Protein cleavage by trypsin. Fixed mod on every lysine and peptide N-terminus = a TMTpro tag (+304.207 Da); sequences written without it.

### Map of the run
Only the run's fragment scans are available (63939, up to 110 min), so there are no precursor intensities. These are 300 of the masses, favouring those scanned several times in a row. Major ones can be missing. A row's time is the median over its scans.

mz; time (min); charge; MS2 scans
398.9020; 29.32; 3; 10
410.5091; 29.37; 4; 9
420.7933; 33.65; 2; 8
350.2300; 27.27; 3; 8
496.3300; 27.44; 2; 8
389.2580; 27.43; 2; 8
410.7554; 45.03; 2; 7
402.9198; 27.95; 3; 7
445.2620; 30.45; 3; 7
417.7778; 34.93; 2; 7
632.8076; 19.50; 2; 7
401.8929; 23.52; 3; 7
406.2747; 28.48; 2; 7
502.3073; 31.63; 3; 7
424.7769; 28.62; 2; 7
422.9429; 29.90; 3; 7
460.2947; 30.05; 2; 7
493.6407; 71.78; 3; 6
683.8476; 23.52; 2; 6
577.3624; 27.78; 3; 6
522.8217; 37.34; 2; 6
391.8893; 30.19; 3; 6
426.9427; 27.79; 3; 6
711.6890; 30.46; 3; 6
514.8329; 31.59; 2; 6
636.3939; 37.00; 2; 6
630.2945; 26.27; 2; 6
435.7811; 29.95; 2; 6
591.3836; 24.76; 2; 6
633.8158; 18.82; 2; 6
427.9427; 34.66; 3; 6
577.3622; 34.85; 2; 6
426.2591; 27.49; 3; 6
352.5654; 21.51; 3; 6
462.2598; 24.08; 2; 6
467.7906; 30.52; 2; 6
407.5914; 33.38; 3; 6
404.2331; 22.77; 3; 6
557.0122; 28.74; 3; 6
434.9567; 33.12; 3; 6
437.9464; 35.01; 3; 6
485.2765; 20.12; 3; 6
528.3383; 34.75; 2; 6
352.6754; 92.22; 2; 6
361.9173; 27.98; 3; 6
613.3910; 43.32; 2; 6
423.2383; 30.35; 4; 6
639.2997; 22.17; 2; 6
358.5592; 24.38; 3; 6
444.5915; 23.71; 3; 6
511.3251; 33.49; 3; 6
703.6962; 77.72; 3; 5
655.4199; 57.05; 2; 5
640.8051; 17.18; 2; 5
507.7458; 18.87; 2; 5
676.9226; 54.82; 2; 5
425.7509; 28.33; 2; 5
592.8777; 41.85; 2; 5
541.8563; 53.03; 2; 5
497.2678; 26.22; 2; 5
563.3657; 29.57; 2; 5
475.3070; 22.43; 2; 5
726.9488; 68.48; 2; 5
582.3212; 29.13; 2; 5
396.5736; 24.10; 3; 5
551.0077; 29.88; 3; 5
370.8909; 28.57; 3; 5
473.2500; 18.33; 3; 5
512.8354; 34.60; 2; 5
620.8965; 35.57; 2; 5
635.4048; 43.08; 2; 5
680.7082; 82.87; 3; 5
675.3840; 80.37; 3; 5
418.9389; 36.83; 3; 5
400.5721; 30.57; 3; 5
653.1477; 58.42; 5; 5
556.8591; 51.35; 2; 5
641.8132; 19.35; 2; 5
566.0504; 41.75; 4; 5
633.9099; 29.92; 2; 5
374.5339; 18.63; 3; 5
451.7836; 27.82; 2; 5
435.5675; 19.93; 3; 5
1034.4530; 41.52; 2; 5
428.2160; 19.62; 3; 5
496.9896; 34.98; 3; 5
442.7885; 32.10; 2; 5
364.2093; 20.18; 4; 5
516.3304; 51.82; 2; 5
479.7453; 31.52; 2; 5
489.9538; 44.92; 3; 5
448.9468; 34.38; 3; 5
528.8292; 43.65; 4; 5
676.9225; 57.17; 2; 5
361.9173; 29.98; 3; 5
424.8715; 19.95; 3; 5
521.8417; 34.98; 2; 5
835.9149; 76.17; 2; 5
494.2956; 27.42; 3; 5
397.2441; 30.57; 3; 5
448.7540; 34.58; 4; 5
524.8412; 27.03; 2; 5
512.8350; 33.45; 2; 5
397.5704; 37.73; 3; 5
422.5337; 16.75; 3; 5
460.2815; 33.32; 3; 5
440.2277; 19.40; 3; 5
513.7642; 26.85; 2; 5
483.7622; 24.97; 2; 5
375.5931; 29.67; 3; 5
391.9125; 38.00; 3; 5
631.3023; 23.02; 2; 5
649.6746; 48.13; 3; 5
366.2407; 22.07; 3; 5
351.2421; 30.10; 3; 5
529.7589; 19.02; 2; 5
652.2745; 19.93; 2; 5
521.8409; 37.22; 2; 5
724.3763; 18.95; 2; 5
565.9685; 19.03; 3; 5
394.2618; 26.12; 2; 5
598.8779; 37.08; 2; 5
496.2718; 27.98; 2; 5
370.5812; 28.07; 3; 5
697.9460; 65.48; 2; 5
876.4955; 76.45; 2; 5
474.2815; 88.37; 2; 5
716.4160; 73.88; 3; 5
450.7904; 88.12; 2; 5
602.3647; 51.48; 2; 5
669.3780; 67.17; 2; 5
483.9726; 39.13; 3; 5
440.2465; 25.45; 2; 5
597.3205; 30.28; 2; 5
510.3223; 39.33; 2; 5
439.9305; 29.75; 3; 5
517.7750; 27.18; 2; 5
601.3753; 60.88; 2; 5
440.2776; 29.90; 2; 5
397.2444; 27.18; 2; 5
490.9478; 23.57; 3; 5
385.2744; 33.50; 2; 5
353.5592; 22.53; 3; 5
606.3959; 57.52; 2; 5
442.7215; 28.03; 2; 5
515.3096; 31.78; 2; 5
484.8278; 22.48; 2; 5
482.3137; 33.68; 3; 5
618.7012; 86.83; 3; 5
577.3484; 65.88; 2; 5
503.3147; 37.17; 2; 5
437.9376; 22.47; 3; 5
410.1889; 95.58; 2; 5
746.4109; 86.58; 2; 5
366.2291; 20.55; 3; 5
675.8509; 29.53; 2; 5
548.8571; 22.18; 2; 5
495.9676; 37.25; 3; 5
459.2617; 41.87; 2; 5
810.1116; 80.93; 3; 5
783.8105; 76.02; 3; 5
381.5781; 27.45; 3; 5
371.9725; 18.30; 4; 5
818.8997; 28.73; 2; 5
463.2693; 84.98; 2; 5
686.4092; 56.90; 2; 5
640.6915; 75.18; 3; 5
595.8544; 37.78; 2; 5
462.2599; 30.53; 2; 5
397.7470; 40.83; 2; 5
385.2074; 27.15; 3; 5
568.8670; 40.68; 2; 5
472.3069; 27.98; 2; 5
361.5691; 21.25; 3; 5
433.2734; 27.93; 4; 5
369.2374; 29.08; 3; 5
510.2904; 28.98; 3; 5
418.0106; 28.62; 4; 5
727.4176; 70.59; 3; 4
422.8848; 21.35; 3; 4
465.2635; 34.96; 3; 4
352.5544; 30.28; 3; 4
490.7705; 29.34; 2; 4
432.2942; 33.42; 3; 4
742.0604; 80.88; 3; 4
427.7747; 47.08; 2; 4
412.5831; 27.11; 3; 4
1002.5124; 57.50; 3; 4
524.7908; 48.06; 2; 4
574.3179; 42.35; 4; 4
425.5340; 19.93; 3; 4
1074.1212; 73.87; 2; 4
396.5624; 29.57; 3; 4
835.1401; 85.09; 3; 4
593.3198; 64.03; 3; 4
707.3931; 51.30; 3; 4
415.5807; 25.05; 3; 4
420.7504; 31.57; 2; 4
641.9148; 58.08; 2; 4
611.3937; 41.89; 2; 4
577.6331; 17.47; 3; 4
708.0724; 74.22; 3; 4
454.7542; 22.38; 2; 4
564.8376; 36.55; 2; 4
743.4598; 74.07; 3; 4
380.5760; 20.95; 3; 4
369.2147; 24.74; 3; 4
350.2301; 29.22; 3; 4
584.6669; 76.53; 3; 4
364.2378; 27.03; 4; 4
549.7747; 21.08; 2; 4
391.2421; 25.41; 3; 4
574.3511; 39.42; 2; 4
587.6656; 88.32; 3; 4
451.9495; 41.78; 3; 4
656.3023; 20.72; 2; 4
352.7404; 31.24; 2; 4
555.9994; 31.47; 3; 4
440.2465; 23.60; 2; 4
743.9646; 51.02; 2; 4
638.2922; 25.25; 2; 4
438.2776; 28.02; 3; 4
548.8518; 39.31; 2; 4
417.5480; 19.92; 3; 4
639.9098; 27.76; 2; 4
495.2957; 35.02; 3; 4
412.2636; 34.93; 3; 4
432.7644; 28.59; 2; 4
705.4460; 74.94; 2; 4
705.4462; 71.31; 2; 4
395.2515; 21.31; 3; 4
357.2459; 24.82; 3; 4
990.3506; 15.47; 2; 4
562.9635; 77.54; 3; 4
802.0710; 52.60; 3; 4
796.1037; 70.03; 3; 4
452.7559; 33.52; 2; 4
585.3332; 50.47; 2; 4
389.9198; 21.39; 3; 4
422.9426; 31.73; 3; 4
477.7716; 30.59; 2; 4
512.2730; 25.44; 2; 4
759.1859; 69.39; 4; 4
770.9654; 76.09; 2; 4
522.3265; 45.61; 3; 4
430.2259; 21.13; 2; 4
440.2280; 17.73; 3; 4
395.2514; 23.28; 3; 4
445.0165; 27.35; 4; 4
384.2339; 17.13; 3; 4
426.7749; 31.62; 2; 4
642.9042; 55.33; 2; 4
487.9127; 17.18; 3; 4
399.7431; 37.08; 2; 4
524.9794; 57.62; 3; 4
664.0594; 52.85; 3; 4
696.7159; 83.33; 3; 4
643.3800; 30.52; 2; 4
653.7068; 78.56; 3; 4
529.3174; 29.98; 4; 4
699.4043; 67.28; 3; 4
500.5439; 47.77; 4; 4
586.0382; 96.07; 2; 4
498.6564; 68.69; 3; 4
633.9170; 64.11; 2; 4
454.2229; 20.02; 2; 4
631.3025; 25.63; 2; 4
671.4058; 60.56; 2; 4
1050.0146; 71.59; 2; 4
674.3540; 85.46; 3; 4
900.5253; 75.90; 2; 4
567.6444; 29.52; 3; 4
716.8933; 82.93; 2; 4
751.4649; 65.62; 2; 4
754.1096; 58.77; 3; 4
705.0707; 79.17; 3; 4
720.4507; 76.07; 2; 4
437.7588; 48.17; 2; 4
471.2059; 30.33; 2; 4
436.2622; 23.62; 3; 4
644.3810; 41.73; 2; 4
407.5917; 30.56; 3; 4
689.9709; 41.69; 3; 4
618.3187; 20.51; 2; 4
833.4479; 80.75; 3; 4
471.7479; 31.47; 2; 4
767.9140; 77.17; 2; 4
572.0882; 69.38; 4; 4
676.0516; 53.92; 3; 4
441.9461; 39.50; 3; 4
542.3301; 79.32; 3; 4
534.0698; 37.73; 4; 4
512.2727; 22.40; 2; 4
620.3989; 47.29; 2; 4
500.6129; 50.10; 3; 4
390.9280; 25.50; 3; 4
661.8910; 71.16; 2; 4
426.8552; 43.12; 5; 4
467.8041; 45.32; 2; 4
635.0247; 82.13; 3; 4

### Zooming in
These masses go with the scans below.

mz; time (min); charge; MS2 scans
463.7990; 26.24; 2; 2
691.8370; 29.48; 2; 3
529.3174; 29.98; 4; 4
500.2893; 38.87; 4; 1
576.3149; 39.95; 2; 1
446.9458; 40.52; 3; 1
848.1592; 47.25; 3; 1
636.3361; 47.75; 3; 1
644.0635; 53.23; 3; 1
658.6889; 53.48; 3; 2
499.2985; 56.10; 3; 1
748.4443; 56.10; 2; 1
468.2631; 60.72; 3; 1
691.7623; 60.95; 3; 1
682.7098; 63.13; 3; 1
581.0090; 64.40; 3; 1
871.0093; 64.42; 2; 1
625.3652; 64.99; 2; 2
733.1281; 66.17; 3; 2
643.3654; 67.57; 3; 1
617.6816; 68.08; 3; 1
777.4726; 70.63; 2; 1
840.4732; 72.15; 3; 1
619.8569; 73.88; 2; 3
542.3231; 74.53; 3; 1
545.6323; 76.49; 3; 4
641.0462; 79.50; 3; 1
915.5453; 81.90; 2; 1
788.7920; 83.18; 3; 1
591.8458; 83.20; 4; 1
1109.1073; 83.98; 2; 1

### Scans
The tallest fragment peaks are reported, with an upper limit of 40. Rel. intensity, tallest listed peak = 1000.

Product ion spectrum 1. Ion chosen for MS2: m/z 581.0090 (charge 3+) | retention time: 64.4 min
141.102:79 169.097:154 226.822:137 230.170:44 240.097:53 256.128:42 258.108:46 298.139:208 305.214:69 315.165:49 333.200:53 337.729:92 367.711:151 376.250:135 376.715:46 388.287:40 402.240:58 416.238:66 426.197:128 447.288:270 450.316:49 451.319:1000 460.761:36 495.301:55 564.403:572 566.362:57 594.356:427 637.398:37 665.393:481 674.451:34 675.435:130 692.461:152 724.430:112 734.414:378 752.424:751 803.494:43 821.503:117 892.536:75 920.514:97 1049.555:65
Best match: AAFASPAEQLK
Confidence: 99%
Alternatives: nothing close
Fragment matches:
141.102,internal PA-CO
169.097,internal PA
240.097,internal EQ-H2O
256.128,internal ASP
258.108,internal EQ
298.139,internal PAE
305.214,tag ion
376.250,b1
426.197,internal PAEQ
447.288,b2
451.319,y1
495.301,y6(2+)
564.403,y2
566.362,a3
594.356,b3
637.398,a4
665.393,b4
674.451,y3-H2O
675.435,y3-NH3
692.461,y3
724.430,a5
734.414,b5-H2O
752.424,b5
803.494,y4-H2O
821.503,y4
892.536,y5
920.514,b7
1049.555,b8

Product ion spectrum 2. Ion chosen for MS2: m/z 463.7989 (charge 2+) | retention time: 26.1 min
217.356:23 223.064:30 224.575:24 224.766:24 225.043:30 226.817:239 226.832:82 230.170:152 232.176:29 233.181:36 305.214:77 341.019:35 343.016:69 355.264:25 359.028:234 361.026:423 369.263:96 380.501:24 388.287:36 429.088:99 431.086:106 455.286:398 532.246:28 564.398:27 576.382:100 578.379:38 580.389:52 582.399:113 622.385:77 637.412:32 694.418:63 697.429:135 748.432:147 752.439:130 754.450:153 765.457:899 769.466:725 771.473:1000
Best match: no confident match

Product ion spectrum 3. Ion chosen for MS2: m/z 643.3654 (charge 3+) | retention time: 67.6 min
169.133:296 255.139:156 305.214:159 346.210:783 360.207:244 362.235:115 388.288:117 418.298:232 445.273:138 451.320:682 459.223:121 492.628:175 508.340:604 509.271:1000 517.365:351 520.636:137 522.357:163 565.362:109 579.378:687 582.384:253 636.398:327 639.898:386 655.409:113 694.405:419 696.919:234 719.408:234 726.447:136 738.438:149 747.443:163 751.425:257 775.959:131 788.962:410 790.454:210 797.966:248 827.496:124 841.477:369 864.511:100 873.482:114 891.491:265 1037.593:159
Best match: GM[Oxidation]PIATPVFDGAK
Confidence: 99%
Alternatives: nothing close
Fragment matches:
305.214,tag ion
362.235,b1
445.273,b2-CH4SO
451.320,y1
459.223,internal PVFD
509.271,b2
522.357,y2
579.378,y3
655.409,b4-CH4SO
694.405,y4
719.408,b4
726.447,b5-CH4SO
827.496,b6-CH4SO
841.477,y5
873.482,b6-H2O
891.491,b6
1037.593,y7

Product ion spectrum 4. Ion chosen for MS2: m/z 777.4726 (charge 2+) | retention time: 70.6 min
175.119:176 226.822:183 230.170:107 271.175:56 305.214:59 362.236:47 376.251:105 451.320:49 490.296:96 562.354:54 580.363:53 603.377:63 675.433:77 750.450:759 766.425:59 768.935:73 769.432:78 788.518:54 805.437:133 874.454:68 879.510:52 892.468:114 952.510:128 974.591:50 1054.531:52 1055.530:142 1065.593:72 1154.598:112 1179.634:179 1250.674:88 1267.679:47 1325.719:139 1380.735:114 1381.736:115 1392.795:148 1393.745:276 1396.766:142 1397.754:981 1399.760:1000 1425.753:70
Best match: GISILADEK
Confidence: 90%
Alternatives: nothing close
Fragment matches:
305.214,tag ion
362.236,b1
451.320,y1
562.354,b3
580.363,y2
675.433,b4
766.425,y4
788.518,b5
879.510,y5
974.591,b7
Another precursor seems to contribute: ANISDSYVLLR/2 at m/z 777.95, with y1 175.119, b2 490.296, b3 603.377, y6 750.450, b5 805.437, b6 892.468, y8 952.510, b7 1055.530, y9 1065.593, b8 1154.598, y10 1179.634, b9 1267.679

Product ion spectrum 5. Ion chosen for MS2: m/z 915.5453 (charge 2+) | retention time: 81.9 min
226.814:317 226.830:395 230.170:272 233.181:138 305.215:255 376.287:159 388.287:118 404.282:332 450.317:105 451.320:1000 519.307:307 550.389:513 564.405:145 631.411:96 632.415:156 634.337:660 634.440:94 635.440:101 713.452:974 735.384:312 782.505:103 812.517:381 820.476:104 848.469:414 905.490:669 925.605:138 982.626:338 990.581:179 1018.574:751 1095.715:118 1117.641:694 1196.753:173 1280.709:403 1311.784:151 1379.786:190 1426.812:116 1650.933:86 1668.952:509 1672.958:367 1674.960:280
Best match: VDDTLGLVYVK
Confidence: 99%
Alternatives: nothing close
Fragment matches:
305.215,tag ion
376.287,a1
404.282,b1
451.320,y1
519.307,b2
550.389,y2
634.337,b3
713.452,y3
735.384,b4
812.517,y4
820.476,a5
848.469,b5
905.490,b6
925.605,y5
982.626,y6
990.581,a7
1018.574,b7
1095.715,y7
1117.641,b8
1196.753,y8
1280.709,b9
1311.784,y9
1379.786,b10
1426.812,y10

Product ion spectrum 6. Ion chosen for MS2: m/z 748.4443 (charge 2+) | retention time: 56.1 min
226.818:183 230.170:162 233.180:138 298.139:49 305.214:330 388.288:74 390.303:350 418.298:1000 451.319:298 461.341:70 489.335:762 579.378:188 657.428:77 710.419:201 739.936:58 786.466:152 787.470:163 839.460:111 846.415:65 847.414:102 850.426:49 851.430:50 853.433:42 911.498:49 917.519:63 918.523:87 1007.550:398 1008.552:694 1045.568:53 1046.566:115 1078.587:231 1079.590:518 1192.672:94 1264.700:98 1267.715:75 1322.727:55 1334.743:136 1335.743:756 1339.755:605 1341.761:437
Best match: IAPAEMQK
Confidence: 99%
Alternatives: nothing close
Fragment matches:
298.139,internal PAE
305.214,tag ion
390.303,a1
418.298,b1
451.319,y1
461.341,a2
489.335,b2
579.378,y2
657.428,b4
710.419,y3
739.936,precursor-NH3(2+)
786.466,b5
839.460,y4
1007.550,y6
1045.568,b7
1078.587,y7

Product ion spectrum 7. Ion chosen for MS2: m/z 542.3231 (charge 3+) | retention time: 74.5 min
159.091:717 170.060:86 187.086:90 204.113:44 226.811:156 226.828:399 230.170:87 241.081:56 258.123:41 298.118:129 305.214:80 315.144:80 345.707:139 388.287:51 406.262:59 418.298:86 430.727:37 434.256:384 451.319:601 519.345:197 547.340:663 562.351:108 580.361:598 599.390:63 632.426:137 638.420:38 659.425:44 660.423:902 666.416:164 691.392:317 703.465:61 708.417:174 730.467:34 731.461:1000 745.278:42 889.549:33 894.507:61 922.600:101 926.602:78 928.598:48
Best match: ELLAWQEK
Confidence: 99%
Alternatives: nothing close
Fragment matches:
159.091,immonium W
258.123,internal AW
305.214,tag ion
315.144,internal WQ
345.707,y3-H2O(2+)
406.262,a1
434.256,b1
451.319,y1
519.345,a2
547.340,b2
562.351,y2-H2O
580.361,y2
632.426,a3
660.423,b3
691.392,y3-NH3
703.465,a4
708.417,y3
731.461,b4
894.507,y4

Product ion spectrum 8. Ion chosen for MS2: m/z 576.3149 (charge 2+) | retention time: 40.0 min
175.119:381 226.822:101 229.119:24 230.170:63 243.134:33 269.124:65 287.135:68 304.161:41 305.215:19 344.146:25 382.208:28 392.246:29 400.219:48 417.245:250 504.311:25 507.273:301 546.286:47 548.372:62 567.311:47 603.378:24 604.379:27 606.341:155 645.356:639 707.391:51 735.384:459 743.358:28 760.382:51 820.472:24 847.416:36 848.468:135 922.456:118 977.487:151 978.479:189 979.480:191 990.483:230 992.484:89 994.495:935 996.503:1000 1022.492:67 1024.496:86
Best match: SDVELER
Confidence: 99%
Alternatives: nothing close
Fragment matches:
175.119,y1
229.119,internal VE
243.134,internal EL
287.135,y2-NH3
304.161,y2
305.215,tag ion
344.146,internal DVE
392.246,b1
400.219,y3-NH3
417.245,y3
507.273,b2
546.286,y4
567.311,precursor-H2O(2+)
606.341,b3
645.356,y5
707.391,a4
735.384,b4
743.358,y6-NH3
760.382,y6
820.472,a5
848.468,b5

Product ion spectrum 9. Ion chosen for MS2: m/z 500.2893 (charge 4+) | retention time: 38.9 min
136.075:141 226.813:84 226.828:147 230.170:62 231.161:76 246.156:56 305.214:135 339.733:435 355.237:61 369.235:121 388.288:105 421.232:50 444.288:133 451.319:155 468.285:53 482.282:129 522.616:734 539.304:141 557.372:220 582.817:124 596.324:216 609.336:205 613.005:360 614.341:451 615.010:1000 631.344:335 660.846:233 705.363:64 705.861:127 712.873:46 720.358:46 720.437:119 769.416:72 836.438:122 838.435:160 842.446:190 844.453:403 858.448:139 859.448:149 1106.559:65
Best match: RLYPENNEARK
Confidence: 99%
Alternatives: nothing close
Fragment matches:
136.075,immonium Y
231.161,b1(2+)
305.214,tag ion
339.733,y3(2+)
369.235,b3(2+)
421.232,y8(3+)
451.319,y1
482.282,b5(2+)
539.304,b6(2+)
557.372,b2-NH3
582.817,y7(2+)
596.324,b7(2+)
631.344,y8(2+)
660.846,b8(2+)
712.873,y9(2+)
720.437,b3-NH3
769.416,y10(2+)

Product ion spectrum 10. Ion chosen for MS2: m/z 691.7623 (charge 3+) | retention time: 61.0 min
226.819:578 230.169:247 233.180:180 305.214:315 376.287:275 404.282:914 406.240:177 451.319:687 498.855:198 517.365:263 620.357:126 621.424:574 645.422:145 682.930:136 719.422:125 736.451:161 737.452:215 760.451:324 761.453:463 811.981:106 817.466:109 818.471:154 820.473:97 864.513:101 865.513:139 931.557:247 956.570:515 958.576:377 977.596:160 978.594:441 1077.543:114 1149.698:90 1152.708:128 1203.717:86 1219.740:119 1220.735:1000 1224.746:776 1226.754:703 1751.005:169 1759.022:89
Best match: VSEVTAADLKK
Confidence: 99%
Alternatives: nothing close
Fragment matches:
305.214,tag ion
376.287,a1
404.282,b1
451.319,y1
498.855,y3(2+)
620.357,b3
719.422,b4
811.981,b10(2+)
820.473,b5

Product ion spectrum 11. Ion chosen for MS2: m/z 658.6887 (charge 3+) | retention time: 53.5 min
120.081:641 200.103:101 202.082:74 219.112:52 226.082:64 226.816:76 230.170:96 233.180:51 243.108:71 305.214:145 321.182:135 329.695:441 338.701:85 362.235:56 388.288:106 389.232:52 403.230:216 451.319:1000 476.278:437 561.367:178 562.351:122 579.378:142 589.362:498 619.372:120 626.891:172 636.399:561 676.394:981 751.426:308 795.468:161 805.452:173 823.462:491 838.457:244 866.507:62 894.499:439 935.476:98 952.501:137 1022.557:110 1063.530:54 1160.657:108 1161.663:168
Best match: GNLSFAQNSDGQK
Confidence: 99%
Alternatives: nothing close
Fragment matches:
120.081,immonium F
200.103,internal AQ
202.082,internal NS
219.112,internal FA
243.108,internal QN
305.214,tag ion
362.235,b1
451.319,y1
476.278,b2
561.367,a3
562.351,y2-NH3
579.378,y2
589.362,b3
619.372,y3-NH3
636.399,y3
676.394,b4
751.426,y4
795.468,a5
805.452,b5-H2O
823.462,b5
838.457,y5
866.507,a6
894.499,b6
935.476,y6-NH3
952.501,y6
1022.557,b7
1063.530,y7-NH3

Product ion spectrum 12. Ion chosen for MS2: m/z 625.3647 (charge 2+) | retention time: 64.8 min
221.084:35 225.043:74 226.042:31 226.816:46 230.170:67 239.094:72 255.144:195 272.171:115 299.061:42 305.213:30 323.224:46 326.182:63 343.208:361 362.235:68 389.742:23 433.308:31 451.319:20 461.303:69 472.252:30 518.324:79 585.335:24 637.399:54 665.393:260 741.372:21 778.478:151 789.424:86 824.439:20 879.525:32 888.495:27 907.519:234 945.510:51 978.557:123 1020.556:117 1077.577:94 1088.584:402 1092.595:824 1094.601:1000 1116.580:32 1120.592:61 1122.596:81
Best match: GVGFLEAPR
Confidence: 99%
Alternatives: nothing close
Fragment matches:
255.144,y2-NH3
272.171,y2
305.213,tag ion
326.182,y3-NH3
343.208,y3
362.235,b1
433.308,a2
461.303,b2
472.252,y4
518.324,b3
585.335,y5
637.399,a4
665.393,b4
778.478,b5
789.424,y7
879.525,a6
888.495,y8
907.519,b6
978.557,b7

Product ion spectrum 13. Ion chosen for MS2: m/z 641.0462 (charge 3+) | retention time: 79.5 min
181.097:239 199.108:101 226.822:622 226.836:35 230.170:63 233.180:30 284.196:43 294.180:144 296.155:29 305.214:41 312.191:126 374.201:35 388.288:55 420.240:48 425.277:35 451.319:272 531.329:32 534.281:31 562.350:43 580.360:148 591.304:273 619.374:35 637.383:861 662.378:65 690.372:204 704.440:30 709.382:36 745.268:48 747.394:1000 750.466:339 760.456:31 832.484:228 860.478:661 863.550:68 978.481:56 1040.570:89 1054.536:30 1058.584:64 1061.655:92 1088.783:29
Best match: DNGVGIPTILGEK
Confidence: 99%
Alternatives: nothing close
Fragment matches:
181.097,internal PT-H2O
199.108,internal PT
284.196,internal ILG
294.180,internal IPT-H2O
305.214,tag ion
312.191,internal IPT
420.240,b1
425.277,internal IPTI
451.319,y1
531.329,y7(2+)
534.281,b2
562.350,y2-H2O
580.360,y2
591.304,b3
619.374,y3-H2O
637.383,y3
662.378,a4
690.372,b4
747.394,b5
750.466,y4
832.484,a6
860.478,b6
863.550,y5
1040.570,b8-H2O
1058.584,b8
1061.655,y7

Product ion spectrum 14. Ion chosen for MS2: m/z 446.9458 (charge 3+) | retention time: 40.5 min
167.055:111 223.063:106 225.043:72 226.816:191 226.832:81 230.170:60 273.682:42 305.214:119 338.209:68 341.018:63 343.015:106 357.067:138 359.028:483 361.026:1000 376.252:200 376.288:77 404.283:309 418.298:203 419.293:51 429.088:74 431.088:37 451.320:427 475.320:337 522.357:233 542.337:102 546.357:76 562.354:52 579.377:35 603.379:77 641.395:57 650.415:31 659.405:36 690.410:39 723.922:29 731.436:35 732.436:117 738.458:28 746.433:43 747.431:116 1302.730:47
Best match: AVAEAAAK
Confidence: 99%
Alternatives: nothing close
Fragment matches:
305.214,tag ion
376.252,b1
451.320,y1
475.320,b2
522.357,y2
546.357,b3
746.433,b5
Another precursor seems to contribute: IQGSGAAK/3 at m/z 447.28, with b3 603.379, y4 650.415, b4 690.410, b5 747.431

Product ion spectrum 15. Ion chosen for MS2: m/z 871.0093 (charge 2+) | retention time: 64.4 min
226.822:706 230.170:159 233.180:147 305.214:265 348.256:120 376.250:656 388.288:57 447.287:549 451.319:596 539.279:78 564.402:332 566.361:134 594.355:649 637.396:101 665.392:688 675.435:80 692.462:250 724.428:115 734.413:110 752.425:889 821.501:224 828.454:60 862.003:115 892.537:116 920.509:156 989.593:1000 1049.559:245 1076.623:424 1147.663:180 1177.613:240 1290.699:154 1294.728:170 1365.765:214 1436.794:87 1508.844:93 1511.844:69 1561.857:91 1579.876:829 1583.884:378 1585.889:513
The same neutral mass as scan 1, in a different charge state and at about the same time. Shared peaks include scan 1's b5, b7, b8, y1, y2, y3, y4 and y5.
Best match: AAFASPAEQLK
Confidence: 99%
Alternatives: nothing close
Fragment matches:
305.214,tag ion
348.256,a1
376.250,b1
447.287,b2
451.319,y1
539.279,internal PAEQL
564.402,y2
566.361,a3
594.355,b3
637.396,a4
665.392,b4
675.435,y3-NH3
692.462,y3
724.428,a5
734.413,b5-H2O
752.425,b5
821.501,y4
862.003,precursor-H2O(2+)
892.537,y5
920.509,b7
989.593,y6
1049.559,b8
1076.623,y7
1147.663,y8
1177.613,b9
1290.699,b10
1294.728,y9
1365.765,y10

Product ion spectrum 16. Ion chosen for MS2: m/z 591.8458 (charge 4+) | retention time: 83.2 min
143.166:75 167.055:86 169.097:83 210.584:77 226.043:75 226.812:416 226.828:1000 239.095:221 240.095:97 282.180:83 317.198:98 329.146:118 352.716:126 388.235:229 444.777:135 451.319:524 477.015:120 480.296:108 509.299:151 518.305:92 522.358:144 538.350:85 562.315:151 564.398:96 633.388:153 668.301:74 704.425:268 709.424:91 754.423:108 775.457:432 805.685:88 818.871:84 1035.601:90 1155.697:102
Best match: VTAGAALAAADIPALDTSK
Confidence: 90%
Alternatives: nothing close
Fragment matches:
282.180,internal IPA
329.146,internal AAAD
451.319,y1
509.299,y7-H2O(2+)
518.305,y7(2+)
538.350,y2
633.388,b4
704.425,b5
754.423,y4
775.457,b6
1035.601,y7

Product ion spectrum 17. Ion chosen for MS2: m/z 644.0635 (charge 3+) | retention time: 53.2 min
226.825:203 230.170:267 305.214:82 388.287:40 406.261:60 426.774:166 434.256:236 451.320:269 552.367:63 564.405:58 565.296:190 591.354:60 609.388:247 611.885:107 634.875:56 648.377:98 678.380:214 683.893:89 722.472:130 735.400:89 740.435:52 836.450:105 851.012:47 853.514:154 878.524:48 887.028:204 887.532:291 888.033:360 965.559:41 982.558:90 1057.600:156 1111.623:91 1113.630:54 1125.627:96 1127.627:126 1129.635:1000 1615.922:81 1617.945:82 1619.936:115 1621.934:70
Best match: KDISENALK
Confidence: 90%
Alternatives: nothing close
Fragment matches:
305.214,tag ion
426.774,b2(2+)
451.320,y1
564.405,y2
591.354,b5(2+)
648.377,b6(2+)
683.893,b7(2+)
740.435,b8(2+)
878.524,y5
965.559,y6

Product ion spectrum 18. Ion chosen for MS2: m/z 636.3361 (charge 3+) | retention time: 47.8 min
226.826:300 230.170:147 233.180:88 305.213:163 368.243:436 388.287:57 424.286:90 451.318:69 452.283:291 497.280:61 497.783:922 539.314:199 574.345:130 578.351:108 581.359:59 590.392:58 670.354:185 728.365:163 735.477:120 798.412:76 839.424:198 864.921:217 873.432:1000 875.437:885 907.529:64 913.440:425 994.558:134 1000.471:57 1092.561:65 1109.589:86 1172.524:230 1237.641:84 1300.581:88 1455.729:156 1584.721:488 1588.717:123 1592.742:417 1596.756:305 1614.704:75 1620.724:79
Best match: FSMQDSGDQKR
Confidence: 99%
Alternatives: nothing close
Fragment matches:
305.213,tag ion
368.243,y3(2+)
424.286,a1
452.283,b1
497.783,y6(2+)
539.314,b2
590.392,y2-NH3
670.354,b3
728.365,y10(2+)
735.477,y3
798.412,b4
907.529,y5
913.440,b5
994.558,y6
1000.471,b6
1092.561,y7-NH3
1109.589,y7
1172.524,b8
1237.641,y8
1300.581,b9
1455.729,y10

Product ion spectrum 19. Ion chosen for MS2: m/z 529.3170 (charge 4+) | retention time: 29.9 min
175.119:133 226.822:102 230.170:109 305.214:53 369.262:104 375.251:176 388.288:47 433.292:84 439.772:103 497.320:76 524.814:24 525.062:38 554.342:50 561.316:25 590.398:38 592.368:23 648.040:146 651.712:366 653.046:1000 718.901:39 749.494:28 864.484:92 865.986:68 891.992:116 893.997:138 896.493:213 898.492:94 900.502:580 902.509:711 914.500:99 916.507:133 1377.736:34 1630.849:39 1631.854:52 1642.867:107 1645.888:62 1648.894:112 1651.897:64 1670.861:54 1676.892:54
Best match: KQQNEEAAKR
Confidence: 99%
Alternatives: nothing close
Fragment matches:
175.119,y1
226.822,y3(3+)
305.214,tag ion
369.262,b1(2+)
375.251,y4(2+)
433.292,b2(2+)
439.772,y5(2+)
497.320,b3(2+)
524.814,precursor-H2O(4+)
525.062,precursor-NH3(4+)
554.342,b4(2+)
561.316,y7(2+)
590.398,y2-NH3
718.901,b7(2+)
749.494,y4
1377.736,y9

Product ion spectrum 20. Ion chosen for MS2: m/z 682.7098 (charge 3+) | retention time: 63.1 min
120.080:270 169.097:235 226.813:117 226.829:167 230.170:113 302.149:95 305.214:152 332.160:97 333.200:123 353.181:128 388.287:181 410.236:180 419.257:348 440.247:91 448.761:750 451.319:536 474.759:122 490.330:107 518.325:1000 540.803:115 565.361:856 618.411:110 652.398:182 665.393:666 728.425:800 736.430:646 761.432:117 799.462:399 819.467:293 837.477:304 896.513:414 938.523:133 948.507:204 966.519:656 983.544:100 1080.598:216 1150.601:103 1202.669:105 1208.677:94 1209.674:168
Best match: NVFATEPSPAYNK
Confidence: 99%
Alternatives: nothing close
Fragment matches:
120.080,immonium F
169.097,internal PA
305.214,tag ion
332.160,internal PAY
353.181,internal PSPA
419.257,b1
440.247,y5-NH3(2+)
448.761,y5(2+)
451.319,y1
490.330,a2
518.325,b2
540.803,y7(2+)
565.361,y2
665.393,b3
728.425,y3
736.430,b4
799.462,y4
819.467,b5-H2O
837.477,b5
896.513,y5
938.523,a6
948.507,b6-H2O
966.519,b6
983.544,y6
1080.598,y7
1150.601,b8

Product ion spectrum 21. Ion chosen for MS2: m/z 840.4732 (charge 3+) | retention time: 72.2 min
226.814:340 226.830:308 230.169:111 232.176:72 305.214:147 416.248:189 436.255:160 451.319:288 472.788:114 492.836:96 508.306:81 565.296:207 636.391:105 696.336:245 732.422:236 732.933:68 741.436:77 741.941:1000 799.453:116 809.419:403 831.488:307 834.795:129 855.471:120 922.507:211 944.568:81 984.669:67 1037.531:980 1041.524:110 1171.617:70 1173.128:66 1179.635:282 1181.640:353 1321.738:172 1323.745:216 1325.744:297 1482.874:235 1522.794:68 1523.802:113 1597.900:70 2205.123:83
Best match: MEMLIDPNTGETKK
Confidence: 99%
Alternatives: nothing close
Fragment matches:
305.214,tag ion
436.255,b1
451.319,y1
492.836,y3(2+)
565.296,b2
636.391,y6(2+)
696.336,b3
732.933,y8-H2O(2+)
741.941,y8(2+)
799.453,y9(2+)
809.419,b4
834.795,precursor-NH3(3+)
922.507,b5
984.669,y3
1037.531,b6
1482.874,y8
1597.900,y9

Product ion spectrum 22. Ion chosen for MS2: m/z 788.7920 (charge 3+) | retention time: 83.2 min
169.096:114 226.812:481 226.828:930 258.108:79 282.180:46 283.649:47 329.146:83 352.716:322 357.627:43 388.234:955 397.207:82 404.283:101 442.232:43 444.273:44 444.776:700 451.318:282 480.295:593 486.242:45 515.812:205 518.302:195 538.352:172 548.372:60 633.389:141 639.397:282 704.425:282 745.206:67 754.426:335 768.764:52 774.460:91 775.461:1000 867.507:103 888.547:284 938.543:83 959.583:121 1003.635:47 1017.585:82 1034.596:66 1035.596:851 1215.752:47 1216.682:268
The same neutral mass as scan 16, in a different charge state and at about the same time. Shared peaks include scan 16's b4, b5, b6, y1, y2, y4, y7 and y7(2+).
Best match: VTAGAALAAADIPALDTSK
Confidence: 99%
Alternatives: nothing close
Fragment matches:
169.096,internal PA
258.108,internal AAD
282.180,internal IPA
329.146,internal AAAD
397.207,internal ADIP
404.283,b1
451.318,y1
518.302,y7(2+)
538.352,y2
548.372,a3
633.389,b4
639.397,y3
704.425,b5
754.426,y4
775.461,b6
867.507,y5
888.547,b7
938.543,y6
959.583,b8
1017.585,y7-H2O
1035.596,y7
1216.682,b11

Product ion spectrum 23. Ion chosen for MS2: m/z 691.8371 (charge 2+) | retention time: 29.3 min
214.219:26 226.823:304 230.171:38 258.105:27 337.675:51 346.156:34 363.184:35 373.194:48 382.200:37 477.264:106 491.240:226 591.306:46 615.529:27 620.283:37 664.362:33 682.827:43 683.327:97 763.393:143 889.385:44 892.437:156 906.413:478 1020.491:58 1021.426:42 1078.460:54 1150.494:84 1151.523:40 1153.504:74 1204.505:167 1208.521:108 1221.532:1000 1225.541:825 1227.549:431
Best match: GDNTAEQMGR
Confidence: 99%
Alternatives: nothing close
Fragment matches:
346.156,y3-NH3
363.184,y3
477.264,b2
491.240,y4
591.306,b3
620.283,y5
682.827,precursor-H2O(2+)
683.327,precursor-NH3(2+)
763.393,b5
889.385,y8-NH3
892.437,b6
906.413,y8
1020.491,b7
1151.523,b8

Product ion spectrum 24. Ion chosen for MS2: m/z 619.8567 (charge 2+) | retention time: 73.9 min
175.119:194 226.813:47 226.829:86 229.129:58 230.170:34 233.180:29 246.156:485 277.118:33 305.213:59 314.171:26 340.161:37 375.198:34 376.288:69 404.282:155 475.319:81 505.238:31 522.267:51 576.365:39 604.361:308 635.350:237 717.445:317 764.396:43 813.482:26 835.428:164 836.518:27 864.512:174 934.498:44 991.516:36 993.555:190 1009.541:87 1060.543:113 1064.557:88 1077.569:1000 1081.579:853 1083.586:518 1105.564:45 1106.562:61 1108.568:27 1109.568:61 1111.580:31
Best match: VAELFEAR
Confidence: 99%
Alternatives: nothing close
Fragment matches:
175.119,y1
229.129,y2-NH3
246.156,y2
277.118,internal FE
305.213,tag ion
314.171,internal AEL
375.198,y3
376.288,a1
404.282,b1
475.319,b2
505.238,y4-NH3
522.267,y4
576.365,a3
604.361,b3
635.350,y5
717.445,b4
764.396,y6
835.428,y7
836.518,a5
864.512,b5
993.555,b6

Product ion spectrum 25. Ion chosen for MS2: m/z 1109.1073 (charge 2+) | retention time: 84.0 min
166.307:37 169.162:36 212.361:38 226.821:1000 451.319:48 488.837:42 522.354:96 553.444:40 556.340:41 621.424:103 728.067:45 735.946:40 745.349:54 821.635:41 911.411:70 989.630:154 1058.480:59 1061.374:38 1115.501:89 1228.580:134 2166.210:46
Best match: DGTMSDFGIPASIVAK
Confidence: 90%
Alternatives: nothing close
Fragment matches:
451.319,y1
522.354,y2
621.424,y3
911.411,b6
989.630,y7
1058.480,b7
1115.501,b8
1228.580,b9

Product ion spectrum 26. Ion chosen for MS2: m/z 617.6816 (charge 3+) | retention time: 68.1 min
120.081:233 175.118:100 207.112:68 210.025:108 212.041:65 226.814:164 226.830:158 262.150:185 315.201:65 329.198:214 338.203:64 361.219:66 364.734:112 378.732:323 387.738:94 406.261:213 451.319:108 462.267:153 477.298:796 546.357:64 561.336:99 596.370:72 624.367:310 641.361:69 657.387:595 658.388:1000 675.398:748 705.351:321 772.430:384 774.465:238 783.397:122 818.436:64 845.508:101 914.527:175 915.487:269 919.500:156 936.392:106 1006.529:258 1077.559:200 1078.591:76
Best match: TAPTVASFNPVTSVR
Confidence: 99%
Alternatives: nothing close
Fragment matches:
120.081,immonium F
175.118,y1
361.219,y3
406.261,b1
462.267,y4
477.298,b2
546.357,a3
561.336,y5
641.361,y6-NH3
657.387,b4-H2O
658.388,y6
675.398,b4
772.430,y7
774.465,b5
845.508,b6
914.527,b7-H2O
919.500,y8
1006.529,y9
1077.559,y10

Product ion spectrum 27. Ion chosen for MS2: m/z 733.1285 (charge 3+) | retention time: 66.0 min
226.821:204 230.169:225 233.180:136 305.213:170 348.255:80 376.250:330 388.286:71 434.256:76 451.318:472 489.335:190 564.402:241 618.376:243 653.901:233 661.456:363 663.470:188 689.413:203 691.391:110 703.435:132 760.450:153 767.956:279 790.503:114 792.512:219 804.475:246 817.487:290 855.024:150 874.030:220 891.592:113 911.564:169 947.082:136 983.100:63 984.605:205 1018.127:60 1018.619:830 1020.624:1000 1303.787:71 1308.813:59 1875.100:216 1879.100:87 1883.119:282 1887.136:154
Best match: AIEAAGGKVEVIK
Confidence: 99%
Alternatives: nothing close
Fragment matches:
305.213,tag ion
348.255,a1
376.250,b1
451.318,y1
489.335,b2
564.402,y2
618.376,b3
653.901,b8(2+)
663.470,y3
689.413,b4
703.435,b9(2+)
760.450,b5
767.956,b10(2+)
790.503,y10(2+)
792.512,y4
855.024,y11(2+)
874.030,b12(2+)
911.564,y12(2+)

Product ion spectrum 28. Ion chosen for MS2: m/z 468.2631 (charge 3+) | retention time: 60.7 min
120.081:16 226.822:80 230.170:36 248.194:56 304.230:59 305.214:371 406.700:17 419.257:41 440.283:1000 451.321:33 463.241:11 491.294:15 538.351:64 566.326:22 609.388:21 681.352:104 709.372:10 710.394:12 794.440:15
Best match: WTTGDLHLR
Confidence: 90%
Alternatives: nothing close
Fragment matches:
305.214,tag ion
491.294,b1
538.351,y4
710.394,y6

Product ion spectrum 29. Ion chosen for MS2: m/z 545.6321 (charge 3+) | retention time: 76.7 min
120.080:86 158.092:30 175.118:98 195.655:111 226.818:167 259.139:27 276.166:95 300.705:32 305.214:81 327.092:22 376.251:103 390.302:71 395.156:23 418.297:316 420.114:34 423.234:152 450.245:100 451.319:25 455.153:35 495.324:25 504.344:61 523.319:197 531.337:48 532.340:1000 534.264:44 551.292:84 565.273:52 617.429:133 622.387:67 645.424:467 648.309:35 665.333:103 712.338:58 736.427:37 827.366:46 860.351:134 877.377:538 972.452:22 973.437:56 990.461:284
Best match: not identified

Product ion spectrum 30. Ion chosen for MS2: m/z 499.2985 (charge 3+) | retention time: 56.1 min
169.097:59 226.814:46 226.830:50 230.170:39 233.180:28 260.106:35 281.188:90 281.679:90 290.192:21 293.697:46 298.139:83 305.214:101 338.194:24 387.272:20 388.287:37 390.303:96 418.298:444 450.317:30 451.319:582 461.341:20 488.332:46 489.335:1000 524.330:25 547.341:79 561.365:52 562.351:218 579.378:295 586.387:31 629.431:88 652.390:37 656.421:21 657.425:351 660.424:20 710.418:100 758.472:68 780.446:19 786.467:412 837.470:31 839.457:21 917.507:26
Same neutral mass as scan 6, at another charge and at about the same time. Shared peaks include that scan's b1, b2, b4, b5, y1, y2, y3 and y4.
Best match: IAPAEMQK
Confidence: 99%
Alternatives: nothing close
Fragment matches:
169.097,internal AP
260.106,internal MQ
281.679,y2-NH3(2+)
290.192,y2(2+)
298.139,internal PAE
305.214,tag ion
390.303,a1
418.298,b1
451.319,y1
461.341,a2
489.335,b2
561.365,y2-H2O
562.351,y2-NH3
579.378,y2
586.387,b3
629.431,a4
657.425,b4
710.418,y3
758.472,a5
786.467,b5
839.457,y4
917.507,b6

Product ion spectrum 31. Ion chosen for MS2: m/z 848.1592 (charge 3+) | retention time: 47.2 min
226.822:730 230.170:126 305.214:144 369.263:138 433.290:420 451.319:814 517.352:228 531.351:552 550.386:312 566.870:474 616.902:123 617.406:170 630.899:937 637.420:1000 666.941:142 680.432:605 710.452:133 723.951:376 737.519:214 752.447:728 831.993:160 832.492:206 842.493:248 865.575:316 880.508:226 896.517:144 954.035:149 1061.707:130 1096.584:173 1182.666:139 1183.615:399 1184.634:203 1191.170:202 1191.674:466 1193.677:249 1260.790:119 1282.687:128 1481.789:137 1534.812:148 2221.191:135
Best match: KQPVAQVSSEQN[Deamidated]SVK
Confidence: 98%
Alternatives: nothing close
Fragment matches:
305.214,tag ion
369.263,b1(2+)
433.290,b2(2+)
451.319,y1
531.351,b4(2+)
550.386,y2
566.870,b5(2+)
630.899,b6(2+)
637.420,y3
680.432,b7(2+)
723.951,b8(2+)
737.519,b1
752.447,y4
831.993,b10(2+)
832.492,b10(2+) isotope
842.493,precursor-NH3(3+)
865.575,b2
880.508,y5
1061.707,b4
1096.584,y7
1183.615,y8
1260.790,b6
1282.687,y9
1481.789,y11

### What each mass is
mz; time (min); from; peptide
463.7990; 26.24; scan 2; unknown
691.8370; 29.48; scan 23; GDNTAEQMGR
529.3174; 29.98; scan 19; KQQNEEAAKR
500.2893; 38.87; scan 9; RLYPENNEARK
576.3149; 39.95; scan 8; SDVELER
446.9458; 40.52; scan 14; AVAEAAAK
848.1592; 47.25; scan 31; KQPVAQVSSEQN[Deamidated]SVK
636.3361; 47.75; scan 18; FSMQDSGDQKR
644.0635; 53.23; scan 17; KDISENALK
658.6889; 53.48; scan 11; GNLSFAQNSDGQK
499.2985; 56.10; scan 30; IAPAEMQK
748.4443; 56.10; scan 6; IAPAEMQK
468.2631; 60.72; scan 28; WTTGDLHLR
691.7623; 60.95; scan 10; VSEVTAADLKK
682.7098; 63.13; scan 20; NVFATEPSPAYNK
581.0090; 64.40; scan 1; AAFASPAEQLK
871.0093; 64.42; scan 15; AAFASPAEQLK
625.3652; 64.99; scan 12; GVGFLEAPR
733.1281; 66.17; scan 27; AIEAAGGKVEVIK
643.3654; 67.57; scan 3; GM[Oxidation]PIATPVFDGAK
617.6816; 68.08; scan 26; TAPTVASFNPVTSVR
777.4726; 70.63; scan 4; GISILADEK
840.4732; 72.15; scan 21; MEMLIDPNTGETKK
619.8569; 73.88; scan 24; VAELFEAR
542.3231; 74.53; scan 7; ELLAWQEK
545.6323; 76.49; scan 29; unknown
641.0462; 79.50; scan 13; DNGVGIPTILGEK
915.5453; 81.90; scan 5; VDDTLGLVYVK
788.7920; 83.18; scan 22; VTAGAALAAADIPALDTSK
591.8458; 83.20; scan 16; VTAGAALAAADIPALDTSK
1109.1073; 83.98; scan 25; DGTMSDFGIPASIVAK